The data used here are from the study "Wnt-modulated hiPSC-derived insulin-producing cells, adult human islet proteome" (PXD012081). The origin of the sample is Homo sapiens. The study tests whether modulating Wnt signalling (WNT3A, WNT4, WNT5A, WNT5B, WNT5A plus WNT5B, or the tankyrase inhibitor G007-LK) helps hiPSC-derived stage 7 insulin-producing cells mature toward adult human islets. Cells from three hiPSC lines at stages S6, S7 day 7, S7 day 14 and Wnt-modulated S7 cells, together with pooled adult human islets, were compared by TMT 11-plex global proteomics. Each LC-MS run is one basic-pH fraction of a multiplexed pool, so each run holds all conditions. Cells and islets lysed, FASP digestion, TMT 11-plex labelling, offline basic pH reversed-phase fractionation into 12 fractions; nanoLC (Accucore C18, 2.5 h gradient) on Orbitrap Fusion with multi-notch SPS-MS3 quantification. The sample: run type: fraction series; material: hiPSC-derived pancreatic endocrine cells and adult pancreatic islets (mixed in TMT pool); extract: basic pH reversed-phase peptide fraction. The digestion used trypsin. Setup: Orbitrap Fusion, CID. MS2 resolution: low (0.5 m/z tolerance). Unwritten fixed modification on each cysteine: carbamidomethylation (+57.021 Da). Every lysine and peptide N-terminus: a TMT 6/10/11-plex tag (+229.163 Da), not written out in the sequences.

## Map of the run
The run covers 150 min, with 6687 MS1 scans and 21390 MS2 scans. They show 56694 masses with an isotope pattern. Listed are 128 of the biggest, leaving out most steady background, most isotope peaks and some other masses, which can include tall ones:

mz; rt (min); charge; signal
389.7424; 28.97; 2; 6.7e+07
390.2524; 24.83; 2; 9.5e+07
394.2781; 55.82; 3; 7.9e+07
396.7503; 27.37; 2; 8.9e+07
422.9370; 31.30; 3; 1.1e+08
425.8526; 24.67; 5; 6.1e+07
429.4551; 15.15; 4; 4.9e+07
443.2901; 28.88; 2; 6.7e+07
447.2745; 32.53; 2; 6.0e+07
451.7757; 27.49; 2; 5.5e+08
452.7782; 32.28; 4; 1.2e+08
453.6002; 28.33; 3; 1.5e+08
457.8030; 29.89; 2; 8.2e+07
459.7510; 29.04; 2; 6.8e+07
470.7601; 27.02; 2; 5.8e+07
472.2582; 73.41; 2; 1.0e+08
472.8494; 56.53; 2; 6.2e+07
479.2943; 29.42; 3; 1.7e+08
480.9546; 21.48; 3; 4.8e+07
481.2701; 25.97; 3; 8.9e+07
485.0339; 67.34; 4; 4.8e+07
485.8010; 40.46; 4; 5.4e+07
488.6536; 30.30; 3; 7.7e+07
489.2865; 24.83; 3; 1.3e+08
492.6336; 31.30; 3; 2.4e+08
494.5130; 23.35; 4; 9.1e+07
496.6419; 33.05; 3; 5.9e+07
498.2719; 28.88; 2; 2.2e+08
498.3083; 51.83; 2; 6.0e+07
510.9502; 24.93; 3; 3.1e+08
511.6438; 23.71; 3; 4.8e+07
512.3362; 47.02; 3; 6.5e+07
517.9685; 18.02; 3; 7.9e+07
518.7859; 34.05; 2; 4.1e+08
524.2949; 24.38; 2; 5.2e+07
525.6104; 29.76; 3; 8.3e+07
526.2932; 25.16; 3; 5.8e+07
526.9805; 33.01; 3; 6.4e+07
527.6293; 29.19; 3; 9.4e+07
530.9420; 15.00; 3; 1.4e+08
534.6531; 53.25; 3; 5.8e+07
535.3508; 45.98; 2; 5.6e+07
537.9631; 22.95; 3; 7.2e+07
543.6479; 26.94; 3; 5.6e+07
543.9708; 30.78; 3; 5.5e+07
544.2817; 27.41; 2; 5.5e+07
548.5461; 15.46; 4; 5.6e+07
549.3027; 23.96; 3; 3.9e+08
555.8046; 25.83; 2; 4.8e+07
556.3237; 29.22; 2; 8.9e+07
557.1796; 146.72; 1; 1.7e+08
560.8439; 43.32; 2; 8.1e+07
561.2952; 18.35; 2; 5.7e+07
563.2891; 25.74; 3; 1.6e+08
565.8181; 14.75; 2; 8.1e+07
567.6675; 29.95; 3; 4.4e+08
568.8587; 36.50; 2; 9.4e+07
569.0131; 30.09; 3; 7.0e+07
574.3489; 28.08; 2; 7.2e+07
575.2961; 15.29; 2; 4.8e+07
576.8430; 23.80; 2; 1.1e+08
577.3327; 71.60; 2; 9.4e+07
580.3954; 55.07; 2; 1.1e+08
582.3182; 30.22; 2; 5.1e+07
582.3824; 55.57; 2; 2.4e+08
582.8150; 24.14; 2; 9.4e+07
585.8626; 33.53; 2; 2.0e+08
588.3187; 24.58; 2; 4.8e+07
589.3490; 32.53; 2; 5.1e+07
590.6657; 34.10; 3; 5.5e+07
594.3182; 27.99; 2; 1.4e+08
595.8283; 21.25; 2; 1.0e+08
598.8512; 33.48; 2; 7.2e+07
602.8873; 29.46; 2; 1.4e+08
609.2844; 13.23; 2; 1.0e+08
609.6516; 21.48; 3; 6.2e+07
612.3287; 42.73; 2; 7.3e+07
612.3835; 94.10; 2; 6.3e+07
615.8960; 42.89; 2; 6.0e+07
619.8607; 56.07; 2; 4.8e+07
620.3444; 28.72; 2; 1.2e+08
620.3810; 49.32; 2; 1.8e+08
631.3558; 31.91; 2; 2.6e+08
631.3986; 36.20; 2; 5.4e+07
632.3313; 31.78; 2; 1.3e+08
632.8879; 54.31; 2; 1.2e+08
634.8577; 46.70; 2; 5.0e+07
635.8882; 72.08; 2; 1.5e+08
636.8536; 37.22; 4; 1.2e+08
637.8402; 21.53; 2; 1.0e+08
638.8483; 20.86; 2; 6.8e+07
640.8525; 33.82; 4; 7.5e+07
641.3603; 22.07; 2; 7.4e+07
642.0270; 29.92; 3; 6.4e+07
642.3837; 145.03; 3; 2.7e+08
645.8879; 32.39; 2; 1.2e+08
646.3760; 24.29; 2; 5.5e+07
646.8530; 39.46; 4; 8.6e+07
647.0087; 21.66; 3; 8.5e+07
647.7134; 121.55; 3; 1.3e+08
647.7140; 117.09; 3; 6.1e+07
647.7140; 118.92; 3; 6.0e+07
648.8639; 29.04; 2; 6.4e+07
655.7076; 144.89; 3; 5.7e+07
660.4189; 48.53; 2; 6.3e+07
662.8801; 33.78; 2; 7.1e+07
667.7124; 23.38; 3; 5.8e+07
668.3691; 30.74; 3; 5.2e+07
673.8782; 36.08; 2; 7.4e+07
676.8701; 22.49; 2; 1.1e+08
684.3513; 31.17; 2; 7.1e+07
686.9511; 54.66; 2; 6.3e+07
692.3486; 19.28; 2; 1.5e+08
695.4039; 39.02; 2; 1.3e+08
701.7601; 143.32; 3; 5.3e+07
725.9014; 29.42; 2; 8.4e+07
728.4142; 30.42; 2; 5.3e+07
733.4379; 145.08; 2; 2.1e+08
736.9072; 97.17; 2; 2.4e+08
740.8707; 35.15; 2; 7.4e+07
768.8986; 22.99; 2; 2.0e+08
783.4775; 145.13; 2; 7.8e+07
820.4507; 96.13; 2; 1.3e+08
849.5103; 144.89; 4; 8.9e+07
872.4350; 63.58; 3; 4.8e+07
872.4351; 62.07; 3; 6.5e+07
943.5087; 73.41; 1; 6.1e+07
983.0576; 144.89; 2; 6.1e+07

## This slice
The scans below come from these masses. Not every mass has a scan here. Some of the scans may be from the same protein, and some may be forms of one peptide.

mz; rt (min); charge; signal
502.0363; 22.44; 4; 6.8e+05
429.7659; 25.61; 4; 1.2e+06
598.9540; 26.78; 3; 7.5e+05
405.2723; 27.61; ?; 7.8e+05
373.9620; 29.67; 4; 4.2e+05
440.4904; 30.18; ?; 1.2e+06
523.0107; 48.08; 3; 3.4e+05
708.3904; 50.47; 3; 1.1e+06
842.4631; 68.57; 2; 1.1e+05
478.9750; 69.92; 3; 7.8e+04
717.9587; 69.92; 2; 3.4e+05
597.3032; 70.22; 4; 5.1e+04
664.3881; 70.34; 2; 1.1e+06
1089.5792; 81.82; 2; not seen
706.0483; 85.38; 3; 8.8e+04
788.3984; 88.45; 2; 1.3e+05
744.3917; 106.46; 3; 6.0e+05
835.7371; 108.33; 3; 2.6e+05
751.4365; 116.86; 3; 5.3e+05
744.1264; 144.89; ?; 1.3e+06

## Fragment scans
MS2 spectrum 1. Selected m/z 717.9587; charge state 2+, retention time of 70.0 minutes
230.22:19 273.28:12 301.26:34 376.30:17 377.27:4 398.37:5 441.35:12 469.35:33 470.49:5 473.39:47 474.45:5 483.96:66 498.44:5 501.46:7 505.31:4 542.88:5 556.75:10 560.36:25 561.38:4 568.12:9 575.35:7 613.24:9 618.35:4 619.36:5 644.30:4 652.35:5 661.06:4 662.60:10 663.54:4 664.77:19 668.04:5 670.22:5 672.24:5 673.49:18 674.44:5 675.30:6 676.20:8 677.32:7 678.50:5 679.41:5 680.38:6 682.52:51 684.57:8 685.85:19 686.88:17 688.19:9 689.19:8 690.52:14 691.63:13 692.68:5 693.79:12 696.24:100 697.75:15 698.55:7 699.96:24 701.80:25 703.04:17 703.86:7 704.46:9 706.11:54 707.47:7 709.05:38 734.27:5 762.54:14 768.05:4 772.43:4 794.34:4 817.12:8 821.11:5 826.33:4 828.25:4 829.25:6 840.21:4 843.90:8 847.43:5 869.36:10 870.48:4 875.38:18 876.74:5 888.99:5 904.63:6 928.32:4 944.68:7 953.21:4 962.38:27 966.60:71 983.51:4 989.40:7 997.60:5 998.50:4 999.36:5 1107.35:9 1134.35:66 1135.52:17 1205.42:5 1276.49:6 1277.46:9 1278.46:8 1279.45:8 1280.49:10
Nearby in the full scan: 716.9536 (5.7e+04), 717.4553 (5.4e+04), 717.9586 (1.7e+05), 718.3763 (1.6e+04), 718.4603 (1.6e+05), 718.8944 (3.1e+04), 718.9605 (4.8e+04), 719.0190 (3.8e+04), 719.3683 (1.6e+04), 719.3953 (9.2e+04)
Match: APAPPVLSPK
Estimated probability: 0.99
Peaks accounted for:
y1: 376.30
y2: 473.39
y3: 560.36
y4: 673.49
y7: 966.60
y7++: 483.96
y9++: 568.12
b1: 301.26
b2: 398.37
b3: 469.35
b6: 762.54
b8-H2O: 944.68
a1: 273.28
a3: 441.35
parent-H2O++: 709.05
y1 iso1: 377.27
b3 iso1: 470.49
y2 iso1: 474.45
y3 iso1: 561.38
y4 iso1: 674.44

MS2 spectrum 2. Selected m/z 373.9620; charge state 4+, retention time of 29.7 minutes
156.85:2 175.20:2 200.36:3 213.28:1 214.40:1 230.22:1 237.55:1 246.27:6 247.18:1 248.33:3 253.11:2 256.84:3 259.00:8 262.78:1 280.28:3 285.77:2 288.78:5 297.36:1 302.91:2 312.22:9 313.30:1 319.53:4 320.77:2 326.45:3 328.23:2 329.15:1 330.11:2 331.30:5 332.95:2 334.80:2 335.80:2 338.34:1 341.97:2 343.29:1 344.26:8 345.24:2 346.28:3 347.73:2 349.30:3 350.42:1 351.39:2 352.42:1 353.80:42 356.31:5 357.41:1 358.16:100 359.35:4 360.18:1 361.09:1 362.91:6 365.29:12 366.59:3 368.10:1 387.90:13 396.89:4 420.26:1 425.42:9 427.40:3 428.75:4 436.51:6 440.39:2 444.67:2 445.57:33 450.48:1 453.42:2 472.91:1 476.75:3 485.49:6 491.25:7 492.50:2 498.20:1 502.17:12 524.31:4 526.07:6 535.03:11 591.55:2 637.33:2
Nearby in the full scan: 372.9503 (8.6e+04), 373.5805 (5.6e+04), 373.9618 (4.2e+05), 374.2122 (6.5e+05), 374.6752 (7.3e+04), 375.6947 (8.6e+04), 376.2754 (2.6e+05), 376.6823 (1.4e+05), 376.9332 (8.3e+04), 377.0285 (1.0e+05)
Match: NM(ox)IDHIVLHR
Estimated probability: 0.99
Peaks accounted for:
y1: 175.20
y2: 312.22
y3: 425.42
y4: 524.31
y6++: 387.90
y6+++: 259.00
y7++: 445.57
y8++: 502.17
b1: 344.26
b2: 491.25
b5++: 428.75
b7++: 535.03

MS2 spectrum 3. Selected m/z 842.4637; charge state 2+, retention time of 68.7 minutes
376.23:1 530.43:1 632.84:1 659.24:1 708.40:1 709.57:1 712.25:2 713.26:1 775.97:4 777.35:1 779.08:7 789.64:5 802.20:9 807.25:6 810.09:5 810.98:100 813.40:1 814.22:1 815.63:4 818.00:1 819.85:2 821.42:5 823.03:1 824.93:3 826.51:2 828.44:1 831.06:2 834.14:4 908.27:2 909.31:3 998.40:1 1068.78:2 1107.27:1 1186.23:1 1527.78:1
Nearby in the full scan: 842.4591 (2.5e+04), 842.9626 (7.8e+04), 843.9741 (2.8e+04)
Match: NGIM(ox)DTVQFGK
Estimated probability: 0.90
Peaks accounted for:
y5: 807.25
y6: 908.27
b5: 775.97

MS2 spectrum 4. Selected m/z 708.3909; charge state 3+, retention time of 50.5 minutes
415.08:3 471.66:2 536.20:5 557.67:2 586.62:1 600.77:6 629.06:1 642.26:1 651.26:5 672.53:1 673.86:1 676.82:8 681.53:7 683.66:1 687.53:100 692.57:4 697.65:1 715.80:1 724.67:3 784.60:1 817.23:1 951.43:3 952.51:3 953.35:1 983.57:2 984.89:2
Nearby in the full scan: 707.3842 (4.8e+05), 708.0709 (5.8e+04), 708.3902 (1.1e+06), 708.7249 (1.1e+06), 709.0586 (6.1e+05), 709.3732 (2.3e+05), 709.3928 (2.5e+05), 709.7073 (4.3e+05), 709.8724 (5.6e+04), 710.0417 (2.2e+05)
Match: KLQLEETM(ox)PSPYGR
Estimated probability: 0.90
Peaks accounted for:
b3++: 415.08
b5++: 536.20
b7++: 651.26
b8++: 724.67

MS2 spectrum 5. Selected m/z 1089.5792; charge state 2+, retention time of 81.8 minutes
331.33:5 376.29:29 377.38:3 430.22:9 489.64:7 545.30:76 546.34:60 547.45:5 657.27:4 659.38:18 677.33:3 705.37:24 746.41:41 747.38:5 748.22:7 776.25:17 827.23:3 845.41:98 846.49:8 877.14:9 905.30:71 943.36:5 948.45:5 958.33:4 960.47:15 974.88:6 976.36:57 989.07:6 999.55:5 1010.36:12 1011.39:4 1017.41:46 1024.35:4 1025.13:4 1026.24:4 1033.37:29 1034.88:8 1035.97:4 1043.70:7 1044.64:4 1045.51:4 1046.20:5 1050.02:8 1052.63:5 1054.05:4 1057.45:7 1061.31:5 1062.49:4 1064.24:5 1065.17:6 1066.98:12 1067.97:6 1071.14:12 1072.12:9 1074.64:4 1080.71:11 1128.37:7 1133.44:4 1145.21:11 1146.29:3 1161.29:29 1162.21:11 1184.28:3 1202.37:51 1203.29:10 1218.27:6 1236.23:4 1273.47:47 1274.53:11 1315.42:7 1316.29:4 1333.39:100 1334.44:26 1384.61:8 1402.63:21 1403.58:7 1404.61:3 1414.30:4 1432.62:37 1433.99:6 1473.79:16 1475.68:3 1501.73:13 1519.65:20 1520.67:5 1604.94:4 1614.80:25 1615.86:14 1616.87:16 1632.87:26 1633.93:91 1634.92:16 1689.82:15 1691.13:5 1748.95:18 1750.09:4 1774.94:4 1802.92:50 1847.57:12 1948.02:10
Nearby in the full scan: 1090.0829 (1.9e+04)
Match: TVDCAEAGQGDVSIGIK
Estimated probability: 0.99
Peaks accounted for:
y1: 376.29
y4: 659.38
y5: 746.41
y6: 845.41
y7: 960.47
y8: 1017.41
y10: 1202.37
y11: 1273.47
y12: 1402.63
y13: 1473.79
y14: 1633.93
y15: 1748.95
y16: 1847.57
b1: 331.33
b2: 430.22
b3: 545.30
b4: 705.37
b5: 776.25
b6: 905.30
b7: 976.36
b8: 1033.37
b9: 1161.29
b11: 1333.39
b12: 1432.62
b13: 1519.65
b14: 1632.87
b15: 1689.82
b16: 1802.92
y7-NH3: 943.36
y8-H2O: 999.55
y12-H2O: 1384.61
y14-NH3: 1616.87
b7-H2O: 958.33
b11-H2O: 1315.42
b13-H2O: 1501.73
b14-H2O: 1614.80
a4: 677.33
a5: 748.22
a7: 948.45
a9: 1133.44
parent-H2O++: 1080.71
y1 iso1: 377.38
y5 iso1: 747.38
y6 iso1: 846.49
b9 iso1: 1162.21
y10 iso1: 1203.29
y11 iso1: 1274.53
b11-H2O iso1: 1316.29
b11 iso1: 1334.44
y12 iso1: 1403.58
b13 iso1: 1520.67
b14-H2O iso1: 1615.86
y14 iso1: 1634.92
y15 iso1: 1750.09

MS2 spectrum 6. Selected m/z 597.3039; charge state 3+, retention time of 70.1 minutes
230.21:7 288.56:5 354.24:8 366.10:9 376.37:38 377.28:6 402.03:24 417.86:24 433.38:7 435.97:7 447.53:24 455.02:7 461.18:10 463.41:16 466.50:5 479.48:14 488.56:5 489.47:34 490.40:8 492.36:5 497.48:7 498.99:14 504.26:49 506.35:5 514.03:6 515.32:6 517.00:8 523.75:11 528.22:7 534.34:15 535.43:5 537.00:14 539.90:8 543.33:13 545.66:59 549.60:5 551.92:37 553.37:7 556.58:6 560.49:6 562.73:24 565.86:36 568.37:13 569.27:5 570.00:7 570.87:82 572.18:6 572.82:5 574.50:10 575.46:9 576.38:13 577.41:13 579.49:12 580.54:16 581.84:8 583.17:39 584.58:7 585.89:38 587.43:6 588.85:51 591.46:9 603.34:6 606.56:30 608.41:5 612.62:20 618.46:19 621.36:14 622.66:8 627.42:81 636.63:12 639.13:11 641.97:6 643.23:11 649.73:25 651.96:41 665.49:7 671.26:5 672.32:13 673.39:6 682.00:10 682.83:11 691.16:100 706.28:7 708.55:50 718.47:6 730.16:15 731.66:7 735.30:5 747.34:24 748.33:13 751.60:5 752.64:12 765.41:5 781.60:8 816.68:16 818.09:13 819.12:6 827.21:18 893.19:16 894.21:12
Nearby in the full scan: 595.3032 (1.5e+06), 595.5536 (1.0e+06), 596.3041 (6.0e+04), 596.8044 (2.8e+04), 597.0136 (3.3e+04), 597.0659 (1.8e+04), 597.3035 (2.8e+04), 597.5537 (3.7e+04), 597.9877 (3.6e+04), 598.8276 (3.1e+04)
Match: unidentified

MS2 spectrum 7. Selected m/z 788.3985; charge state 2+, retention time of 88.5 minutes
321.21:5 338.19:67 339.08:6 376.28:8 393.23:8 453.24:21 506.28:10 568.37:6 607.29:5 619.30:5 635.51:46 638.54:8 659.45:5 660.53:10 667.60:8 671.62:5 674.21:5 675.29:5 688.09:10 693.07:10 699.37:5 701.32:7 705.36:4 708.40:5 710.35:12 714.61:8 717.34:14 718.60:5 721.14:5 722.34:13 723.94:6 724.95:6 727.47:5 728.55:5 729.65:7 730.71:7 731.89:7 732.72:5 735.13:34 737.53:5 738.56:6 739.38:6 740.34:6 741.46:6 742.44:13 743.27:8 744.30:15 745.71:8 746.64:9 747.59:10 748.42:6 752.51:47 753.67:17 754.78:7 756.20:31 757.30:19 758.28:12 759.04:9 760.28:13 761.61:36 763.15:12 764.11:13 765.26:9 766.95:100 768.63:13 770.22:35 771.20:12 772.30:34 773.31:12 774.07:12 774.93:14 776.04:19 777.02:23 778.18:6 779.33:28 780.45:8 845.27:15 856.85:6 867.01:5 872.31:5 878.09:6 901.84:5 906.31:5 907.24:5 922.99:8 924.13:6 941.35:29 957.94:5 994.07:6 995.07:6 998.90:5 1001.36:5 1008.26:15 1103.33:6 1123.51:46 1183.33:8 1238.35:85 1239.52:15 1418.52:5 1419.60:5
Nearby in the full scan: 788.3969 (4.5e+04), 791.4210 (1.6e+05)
Match: YLEPLYN(deam)DYR
Estimated probability: 0.99
Peaks accounted for:
y2: 338.19
y3: 453.24
y7: 941.35
y9: 1183.33
b1: 393.23
b2: 506.28
b3: 635.51
b5: 845.27
b7: 1123.51
b8: 1238.35
a3: 607.29
parent-H2O++: 779.33
b8 iso1: 1239.52

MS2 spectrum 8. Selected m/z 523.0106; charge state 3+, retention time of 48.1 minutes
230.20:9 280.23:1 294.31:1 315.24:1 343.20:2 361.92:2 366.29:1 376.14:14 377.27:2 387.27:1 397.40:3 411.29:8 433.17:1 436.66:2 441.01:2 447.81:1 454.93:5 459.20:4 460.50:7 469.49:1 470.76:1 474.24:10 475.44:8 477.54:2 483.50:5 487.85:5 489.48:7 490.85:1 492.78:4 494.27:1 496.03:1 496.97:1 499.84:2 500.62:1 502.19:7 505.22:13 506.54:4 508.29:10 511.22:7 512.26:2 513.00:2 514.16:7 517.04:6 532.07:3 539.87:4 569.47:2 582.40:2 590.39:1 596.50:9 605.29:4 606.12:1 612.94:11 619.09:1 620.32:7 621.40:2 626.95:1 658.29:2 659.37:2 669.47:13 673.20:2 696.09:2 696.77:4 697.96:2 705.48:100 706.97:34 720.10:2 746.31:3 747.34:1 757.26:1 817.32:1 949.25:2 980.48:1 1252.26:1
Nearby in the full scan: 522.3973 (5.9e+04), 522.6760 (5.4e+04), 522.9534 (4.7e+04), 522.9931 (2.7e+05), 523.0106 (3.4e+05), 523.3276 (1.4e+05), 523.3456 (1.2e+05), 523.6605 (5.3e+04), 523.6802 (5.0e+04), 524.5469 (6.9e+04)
Match: KYASGLLK
Estimated probability: 0.90
Peaks accounted for:
y1: 376.14
y2: 489.48
y4: 659.37
y5: 746.31
b3++: 411.29
b4++: 454.93
b5++: 483.50
b6++: 539.87
b7++: 596.50
b5-H2O++: 474.24
y1 iso1: 377.27
y5 iso1: 747.34

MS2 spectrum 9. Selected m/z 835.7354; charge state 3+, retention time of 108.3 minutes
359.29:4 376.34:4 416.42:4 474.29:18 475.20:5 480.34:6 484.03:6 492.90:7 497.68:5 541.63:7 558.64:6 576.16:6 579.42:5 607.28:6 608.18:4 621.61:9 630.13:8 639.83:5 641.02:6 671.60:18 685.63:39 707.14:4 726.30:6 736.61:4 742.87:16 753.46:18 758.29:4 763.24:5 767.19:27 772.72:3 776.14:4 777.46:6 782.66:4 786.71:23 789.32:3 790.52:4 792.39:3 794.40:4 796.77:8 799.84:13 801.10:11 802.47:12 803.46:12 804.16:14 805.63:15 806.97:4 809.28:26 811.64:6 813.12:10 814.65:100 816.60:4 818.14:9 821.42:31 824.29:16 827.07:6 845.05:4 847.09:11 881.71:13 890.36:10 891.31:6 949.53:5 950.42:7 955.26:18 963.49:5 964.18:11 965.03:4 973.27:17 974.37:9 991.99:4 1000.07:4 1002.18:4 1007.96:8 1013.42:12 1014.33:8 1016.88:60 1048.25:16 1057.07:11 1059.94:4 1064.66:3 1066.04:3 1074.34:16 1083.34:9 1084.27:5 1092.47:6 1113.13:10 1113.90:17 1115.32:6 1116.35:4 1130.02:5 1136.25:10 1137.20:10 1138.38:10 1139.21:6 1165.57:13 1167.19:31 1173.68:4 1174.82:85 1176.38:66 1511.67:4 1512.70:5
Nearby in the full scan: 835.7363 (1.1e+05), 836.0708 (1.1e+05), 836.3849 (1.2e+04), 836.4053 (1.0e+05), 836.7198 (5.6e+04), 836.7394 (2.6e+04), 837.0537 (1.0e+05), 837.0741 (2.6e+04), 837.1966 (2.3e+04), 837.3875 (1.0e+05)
Match: EDKYSCQYCSFVSAFR
Estimated probability: 0.99
Peaks accounted for:
y4: 480.34
y5: 579.42
y6: 726.30
y8: 973.27
y12: 1511.67
y14++: 1016.88
y15++: 1074.34
b1: 359.29
b2: 474.29
b6++: 621.61
b7++: 685.63
b8++: 767.19
b9++: 847.09
b10++: 890.36
b11++: 964.18
b12++: 1013.42
b13++: 1057.07
b14++: 1092.47
b13-H2O++: 1048.25
a3: 803.46
b2 iso1: 475.20
y8 iso1: 974.37

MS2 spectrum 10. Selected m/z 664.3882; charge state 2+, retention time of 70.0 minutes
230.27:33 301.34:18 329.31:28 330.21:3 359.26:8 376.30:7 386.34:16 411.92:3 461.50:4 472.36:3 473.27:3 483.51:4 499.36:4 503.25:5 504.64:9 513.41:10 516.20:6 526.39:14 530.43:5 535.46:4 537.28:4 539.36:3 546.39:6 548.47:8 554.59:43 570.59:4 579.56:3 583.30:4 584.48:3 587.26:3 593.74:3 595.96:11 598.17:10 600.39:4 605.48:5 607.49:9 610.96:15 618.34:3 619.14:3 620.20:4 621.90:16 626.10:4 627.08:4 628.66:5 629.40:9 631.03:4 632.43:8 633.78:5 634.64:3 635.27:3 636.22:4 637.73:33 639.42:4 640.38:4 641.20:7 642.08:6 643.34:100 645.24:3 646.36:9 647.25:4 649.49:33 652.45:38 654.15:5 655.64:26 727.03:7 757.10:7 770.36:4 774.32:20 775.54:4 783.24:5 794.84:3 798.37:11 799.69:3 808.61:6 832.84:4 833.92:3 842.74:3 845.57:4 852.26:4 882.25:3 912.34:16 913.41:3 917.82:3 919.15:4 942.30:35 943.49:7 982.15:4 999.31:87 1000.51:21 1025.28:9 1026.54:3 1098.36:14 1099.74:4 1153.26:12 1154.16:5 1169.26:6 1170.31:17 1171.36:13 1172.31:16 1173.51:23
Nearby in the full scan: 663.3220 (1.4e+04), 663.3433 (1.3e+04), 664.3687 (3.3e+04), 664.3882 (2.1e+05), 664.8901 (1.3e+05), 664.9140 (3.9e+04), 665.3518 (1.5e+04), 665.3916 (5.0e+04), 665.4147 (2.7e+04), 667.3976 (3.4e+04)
Match: VGPAPFNLQR
Estimated probability: 0.99
Peaks accounted for:
y6: 774.32
y8: 942.30
y9: 999.31
b1: 329.31
b2: 386.34
b6: 798.37
b7: 912.34
b8: 1025.28
a1: 301.34
a4: 526.39
parent-H2O++: 655.64
b7 iso1: 913.41
y8 iso1: 943.49

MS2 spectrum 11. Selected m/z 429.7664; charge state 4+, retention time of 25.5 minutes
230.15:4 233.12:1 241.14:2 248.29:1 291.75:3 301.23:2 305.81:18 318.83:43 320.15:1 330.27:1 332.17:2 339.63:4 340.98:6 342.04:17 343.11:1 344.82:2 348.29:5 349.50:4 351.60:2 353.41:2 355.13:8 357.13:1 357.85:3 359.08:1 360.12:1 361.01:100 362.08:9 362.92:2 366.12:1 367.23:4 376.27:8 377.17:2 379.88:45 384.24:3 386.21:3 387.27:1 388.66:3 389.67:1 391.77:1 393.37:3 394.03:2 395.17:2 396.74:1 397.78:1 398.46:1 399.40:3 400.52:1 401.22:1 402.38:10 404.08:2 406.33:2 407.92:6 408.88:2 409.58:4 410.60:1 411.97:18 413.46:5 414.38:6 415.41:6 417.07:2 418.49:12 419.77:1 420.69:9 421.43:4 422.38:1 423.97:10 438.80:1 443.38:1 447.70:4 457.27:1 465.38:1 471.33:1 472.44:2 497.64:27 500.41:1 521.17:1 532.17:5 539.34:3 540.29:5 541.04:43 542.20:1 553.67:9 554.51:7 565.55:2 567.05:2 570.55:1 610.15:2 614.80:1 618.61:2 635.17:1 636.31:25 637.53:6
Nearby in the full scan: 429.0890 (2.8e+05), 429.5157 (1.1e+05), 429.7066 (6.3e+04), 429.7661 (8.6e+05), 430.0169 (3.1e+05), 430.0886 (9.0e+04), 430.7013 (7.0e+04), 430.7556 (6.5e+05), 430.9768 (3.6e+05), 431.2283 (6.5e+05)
Match: HNELKPYK
Estimated probability: 0.99
Peaks accounted for:
y1: 376.27
y2: 539.34
y3: 636.31
y3++: 318.83
y4++: 497.64
b1: 367.23
b3++: 305.81
b5++: 541.04
b5+++: 361.01
y1 iso1: 377.17

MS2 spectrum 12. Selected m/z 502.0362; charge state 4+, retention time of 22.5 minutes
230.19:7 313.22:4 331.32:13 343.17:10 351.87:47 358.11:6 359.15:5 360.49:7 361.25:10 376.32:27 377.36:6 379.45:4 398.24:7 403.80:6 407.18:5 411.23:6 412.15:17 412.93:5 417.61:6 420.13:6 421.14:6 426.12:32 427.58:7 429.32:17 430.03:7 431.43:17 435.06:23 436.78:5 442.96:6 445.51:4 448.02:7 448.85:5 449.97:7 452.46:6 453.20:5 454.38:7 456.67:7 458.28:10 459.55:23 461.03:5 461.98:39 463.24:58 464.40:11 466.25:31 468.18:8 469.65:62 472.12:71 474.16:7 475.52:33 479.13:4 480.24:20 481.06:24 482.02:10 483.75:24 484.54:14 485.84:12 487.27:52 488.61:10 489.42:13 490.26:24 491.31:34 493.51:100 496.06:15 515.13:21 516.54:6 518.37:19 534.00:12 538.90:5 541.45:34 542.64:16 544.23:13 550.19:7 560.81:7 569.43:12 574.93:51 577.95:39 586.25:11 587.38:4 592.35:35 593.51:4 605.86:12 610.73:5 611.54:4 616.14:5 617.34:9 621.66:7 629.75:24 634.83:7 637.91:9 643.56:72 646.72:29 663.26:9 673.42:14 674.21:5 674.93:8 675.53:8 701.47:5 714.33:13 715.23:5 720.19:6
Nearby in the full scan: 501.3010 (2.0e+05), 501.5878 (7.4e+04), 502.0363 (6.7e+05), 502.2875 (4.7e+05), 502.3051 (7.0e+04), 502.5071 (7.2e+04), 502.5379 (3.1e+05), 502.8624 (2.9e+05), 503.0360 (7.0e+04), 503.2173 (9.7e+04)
Match: EVQQHALIHQESK
Estimated probability: 0.99
Peaks accounted for:
y1: 376.32
y2: 463.24
y3: 592.35
y6++: 485.84
y8++: 577.95
b2: 458.28
b3: 586.25
b4: 714.33
b6++: 461.98
b7++: 518.37
b8++: 574.93
b9++: 643.56
b10+++: 472.12
y1 iso1: 377.36
y2 iso1: 464.40
b3 iso1: 587.38
y3 iso1: 593.51
b4 iso1: 715.23

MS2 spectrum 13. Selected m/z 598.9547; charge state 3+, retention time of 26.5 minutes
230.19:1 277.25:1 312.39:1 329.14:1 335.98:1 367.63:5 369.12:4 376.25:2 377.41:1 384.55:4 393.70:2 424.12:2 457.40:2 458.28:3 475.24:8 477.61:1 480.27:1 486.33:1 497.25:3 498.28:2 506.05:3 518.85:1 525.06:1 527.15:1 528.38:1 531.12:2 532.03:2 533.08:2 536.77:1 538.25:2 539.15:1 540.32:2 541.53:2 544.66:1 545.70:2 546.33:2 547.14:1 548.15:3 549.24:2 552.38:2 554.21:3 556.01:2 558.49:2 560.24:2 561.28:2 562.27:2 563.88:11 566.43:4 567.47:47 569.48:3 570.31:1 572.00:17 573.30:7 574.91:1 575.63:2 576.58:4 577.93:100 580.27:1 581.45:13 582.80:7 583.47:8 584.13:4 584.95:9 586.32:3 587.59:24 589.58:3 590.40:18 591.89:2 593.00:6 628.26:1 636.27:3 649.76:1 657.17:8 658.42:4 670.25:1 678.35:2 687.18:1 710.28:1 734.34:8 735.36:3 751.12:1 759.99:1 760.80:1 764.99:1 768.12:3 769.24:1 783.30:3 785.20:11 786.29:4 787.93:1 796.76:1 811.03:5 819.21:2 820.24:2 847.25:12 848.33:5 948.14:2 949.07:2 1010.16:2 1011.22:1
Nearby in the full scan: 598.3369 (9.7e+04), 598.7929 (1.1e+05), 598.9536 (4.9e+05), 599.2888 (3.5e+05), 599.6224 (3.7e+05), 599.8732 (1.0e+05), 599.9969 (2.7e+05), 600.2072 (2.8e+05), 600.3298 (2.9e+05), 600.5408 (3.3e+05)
Match: EVEM(ox)LYQCQGHR
Estimated probability: 0.99
Peaks accounted for:
y3: 369.12
y4: 497.25
y5: 657.17
y6: 785.20
y8++: 531.12
b2: 458.28
b4: 734.34
b5: 847.25
b11++: 811.03
b4 iso1: 735.36
y6 iso1: 786.29
b5 iso1: 848.33

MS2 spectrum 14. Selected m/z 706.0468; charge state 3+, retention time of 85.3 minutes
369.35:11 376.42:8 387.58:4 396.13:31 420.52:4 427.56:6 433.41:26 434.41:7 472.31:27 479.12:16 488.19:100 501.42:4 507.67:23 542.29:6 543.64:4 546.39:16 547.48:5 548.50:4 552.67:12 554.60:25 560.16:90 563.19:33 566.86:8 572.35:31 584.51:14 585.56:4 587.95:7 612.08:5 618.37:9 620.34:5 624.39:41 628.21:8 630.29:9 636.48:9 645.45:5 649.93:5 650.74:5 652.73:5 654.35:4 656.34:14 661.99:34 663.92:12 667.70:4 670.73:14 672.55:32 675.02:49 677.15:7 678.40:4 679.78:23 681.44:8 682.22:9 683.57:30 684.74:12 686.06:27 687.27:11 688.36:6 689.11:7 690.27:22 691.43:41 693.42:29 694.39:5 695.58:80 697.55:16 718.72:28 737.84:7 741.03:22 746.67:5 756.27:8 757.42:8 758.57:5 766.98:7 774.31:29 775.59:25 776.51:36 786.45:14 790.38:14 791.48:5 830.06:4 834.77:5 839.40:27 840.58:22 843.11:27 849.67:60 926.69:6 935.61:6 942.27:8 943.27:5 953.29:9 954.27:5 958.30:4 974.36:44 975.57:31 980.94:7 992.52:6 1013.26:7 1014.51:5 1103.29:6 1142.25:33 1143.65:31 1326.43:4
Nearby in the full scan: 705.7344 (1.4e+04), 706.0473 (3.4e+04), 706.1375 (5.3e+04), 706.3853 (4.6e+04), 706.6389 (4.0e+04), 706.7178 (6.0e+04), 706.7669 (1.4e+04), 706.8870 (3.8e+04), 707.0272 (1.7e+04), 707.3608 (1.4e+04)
Match: AEAEGSPAAEPSPFLGK
Estimated probability: 0.99
Peaks accounted for:
y2: 433.41
y3: 546.39
y4: 693.42
y5: 790.38
y7: 974.36
y8++: 552.67
y9++: 587.95
b4: 630.29
b6: 774.31
b8: 942.27
b9: 1013.26
b9++: 507.67
b10: 1142.25
b11++: 620.34
b12: 1326.43
b12++: 663.92
b6-H2O: 756.27
y2 iso1: 434.41
y3 iso1: 547.48
y4 iso1: 694.39
y5 iso1: 791.48
b8 iso1: 943.27

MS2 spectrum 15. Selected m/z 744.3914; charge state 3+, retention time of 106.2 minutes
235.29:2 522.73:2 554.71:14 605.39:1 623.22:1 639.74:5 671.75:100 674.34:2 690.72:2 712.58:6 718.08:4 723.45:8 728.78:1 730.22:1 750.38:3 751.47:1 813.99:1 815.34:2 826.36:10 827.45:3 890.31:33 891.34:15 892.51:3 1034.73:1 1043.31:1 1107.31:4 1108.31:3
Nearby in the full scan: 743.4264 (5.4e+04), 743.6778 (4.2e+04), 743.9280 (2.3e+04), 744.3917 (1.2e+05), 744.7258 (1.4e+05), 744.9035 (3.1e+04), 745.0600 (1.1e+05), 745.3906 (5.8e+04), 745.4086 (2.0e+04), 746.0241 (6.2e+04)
Match: M(ox)LDGLDPHPM(ox)LPNYK
Estimated probability: 0.90
Peaks accounted for:
y4: 750.38
y7: 1107.31
y7++: 554.71
y9++: 671.75
b6: 890.31
y4 iso1: 751.47
b6 iso1: 891.34
y7 iso1: 1108.31

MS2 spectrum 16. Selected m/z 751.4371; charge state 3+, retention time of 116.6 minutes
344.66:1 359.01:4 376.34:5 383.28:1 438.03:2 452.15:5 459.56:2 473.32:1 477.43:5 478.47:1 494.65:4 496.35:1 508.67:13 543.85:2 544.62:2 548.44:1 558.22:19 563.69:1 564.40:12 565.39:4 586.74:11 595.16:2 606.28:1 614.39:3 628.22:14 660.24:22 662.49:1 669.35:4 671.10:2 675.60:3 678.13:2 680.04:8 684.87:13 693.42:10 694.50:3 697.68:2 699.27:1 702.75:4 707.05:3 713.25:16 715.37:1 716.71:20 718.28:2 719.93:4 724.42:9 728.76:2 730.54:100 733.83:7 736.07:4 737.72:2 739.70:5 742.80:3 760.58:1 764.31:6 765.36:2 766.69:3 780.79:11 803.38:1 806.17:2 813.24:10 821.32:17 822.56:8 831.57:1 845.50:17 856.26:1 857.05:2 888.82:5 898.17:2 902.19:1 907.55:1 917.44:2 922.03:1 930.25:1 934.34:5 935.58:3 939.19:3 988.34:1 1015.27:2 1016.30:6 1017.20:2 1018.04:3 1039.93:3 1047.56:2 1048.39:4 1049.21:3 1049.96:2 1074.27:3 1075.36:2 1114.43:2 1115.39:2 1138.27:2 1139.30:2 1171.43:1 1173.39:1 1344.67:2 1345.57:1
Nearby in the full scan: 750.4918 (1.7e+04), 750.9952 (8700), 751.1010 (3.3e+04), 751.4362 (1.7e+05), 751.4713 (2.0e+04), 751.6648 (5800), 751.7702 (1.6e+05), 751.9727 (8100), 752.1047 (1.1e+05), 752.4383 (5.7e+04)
Match: KEWLVGM(ox)LGAESTK
Estimated probability: 0.99
Peaks accounted for:
y1: 376.34
y2: 477.43
y3: 564.40
y4: 693.42
y5: 764.31
y6: 821.32
b4++: 508.67
b5++: 558.22
b6++: 586.74
b7++: 660.24
b10++: 780.79
b13++: 939.19
b8++ or b2: 716.71
y2 iso1: 478.47
y3 iso1: 565.39
y4 iso1: 694.50
y5 iso1: 765.36

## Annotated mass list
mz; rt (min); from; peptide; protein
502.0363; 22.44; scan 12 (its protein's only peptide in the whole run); EVQQHALIHQESK; ZFX (rests on one peptide)
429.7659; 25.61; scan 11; HNELKPYK; ZNF462
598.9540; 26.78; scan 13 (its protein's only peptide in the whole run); EVEM(ox)LYQCQGHR; MKNK2 (rests on one peptide)
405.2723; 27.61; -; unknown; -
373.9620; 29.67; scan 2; NM(ox)IDHIVLHR; ZNF462
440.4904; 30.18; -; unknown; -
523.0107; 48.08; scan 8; KYASGLLK; DVL2
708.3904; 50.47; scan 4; KLQLEETM(ox)PSPYGR; TOP2B
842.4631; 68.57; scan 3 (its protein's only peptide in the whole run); NGIM(ox)DTVQFGK; APOOL (rests on one peptide)
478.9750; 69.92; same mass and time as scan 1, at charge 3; APAPPVLSPK; EHBP1
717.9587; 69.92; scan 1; APAPPVLSPK; EHBP1
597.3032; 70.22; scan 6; unknown; -
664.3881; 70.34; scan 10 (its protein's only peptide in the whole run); VGPAPFNLQR; SALL4 (rests on one peptide)
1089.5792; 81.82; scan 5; TVDCAEAGQGDVSIGIK; FLNA
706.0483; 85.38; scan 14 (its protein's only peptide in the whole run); AEAEGSPAAEPSPFLGK; CASZ1 (rests on one peptide)
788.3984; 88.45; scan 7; YLEPLYN(deam)DYR; PRPF38A
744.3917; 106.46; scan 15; M(ox)LDGLDPHPM(ox)LPNYK; TOP2B
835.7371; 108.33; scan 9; EDKYSCQYCSFVSAFR; ZNF462
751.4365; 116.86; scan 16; KEWLVGM(ox)LGAESTK; TOP2B
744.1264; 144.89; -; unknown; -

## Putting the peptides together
- Scans 2, 9 and 11: 3 peptides of Zinc finger protein 462 (ZNF462, Q96JM2). These scans cover residues 2022-2037, 2268-2277 and 2322-2329 of its 2506 residues.
- Scans 4, 15 and 16: 3 peptides of DNA topoisomerase 2-beta (TOP2B, Q02880). These scans cover residues 900-914, 1055-1068 and 1227-1240 of its 1626 residues.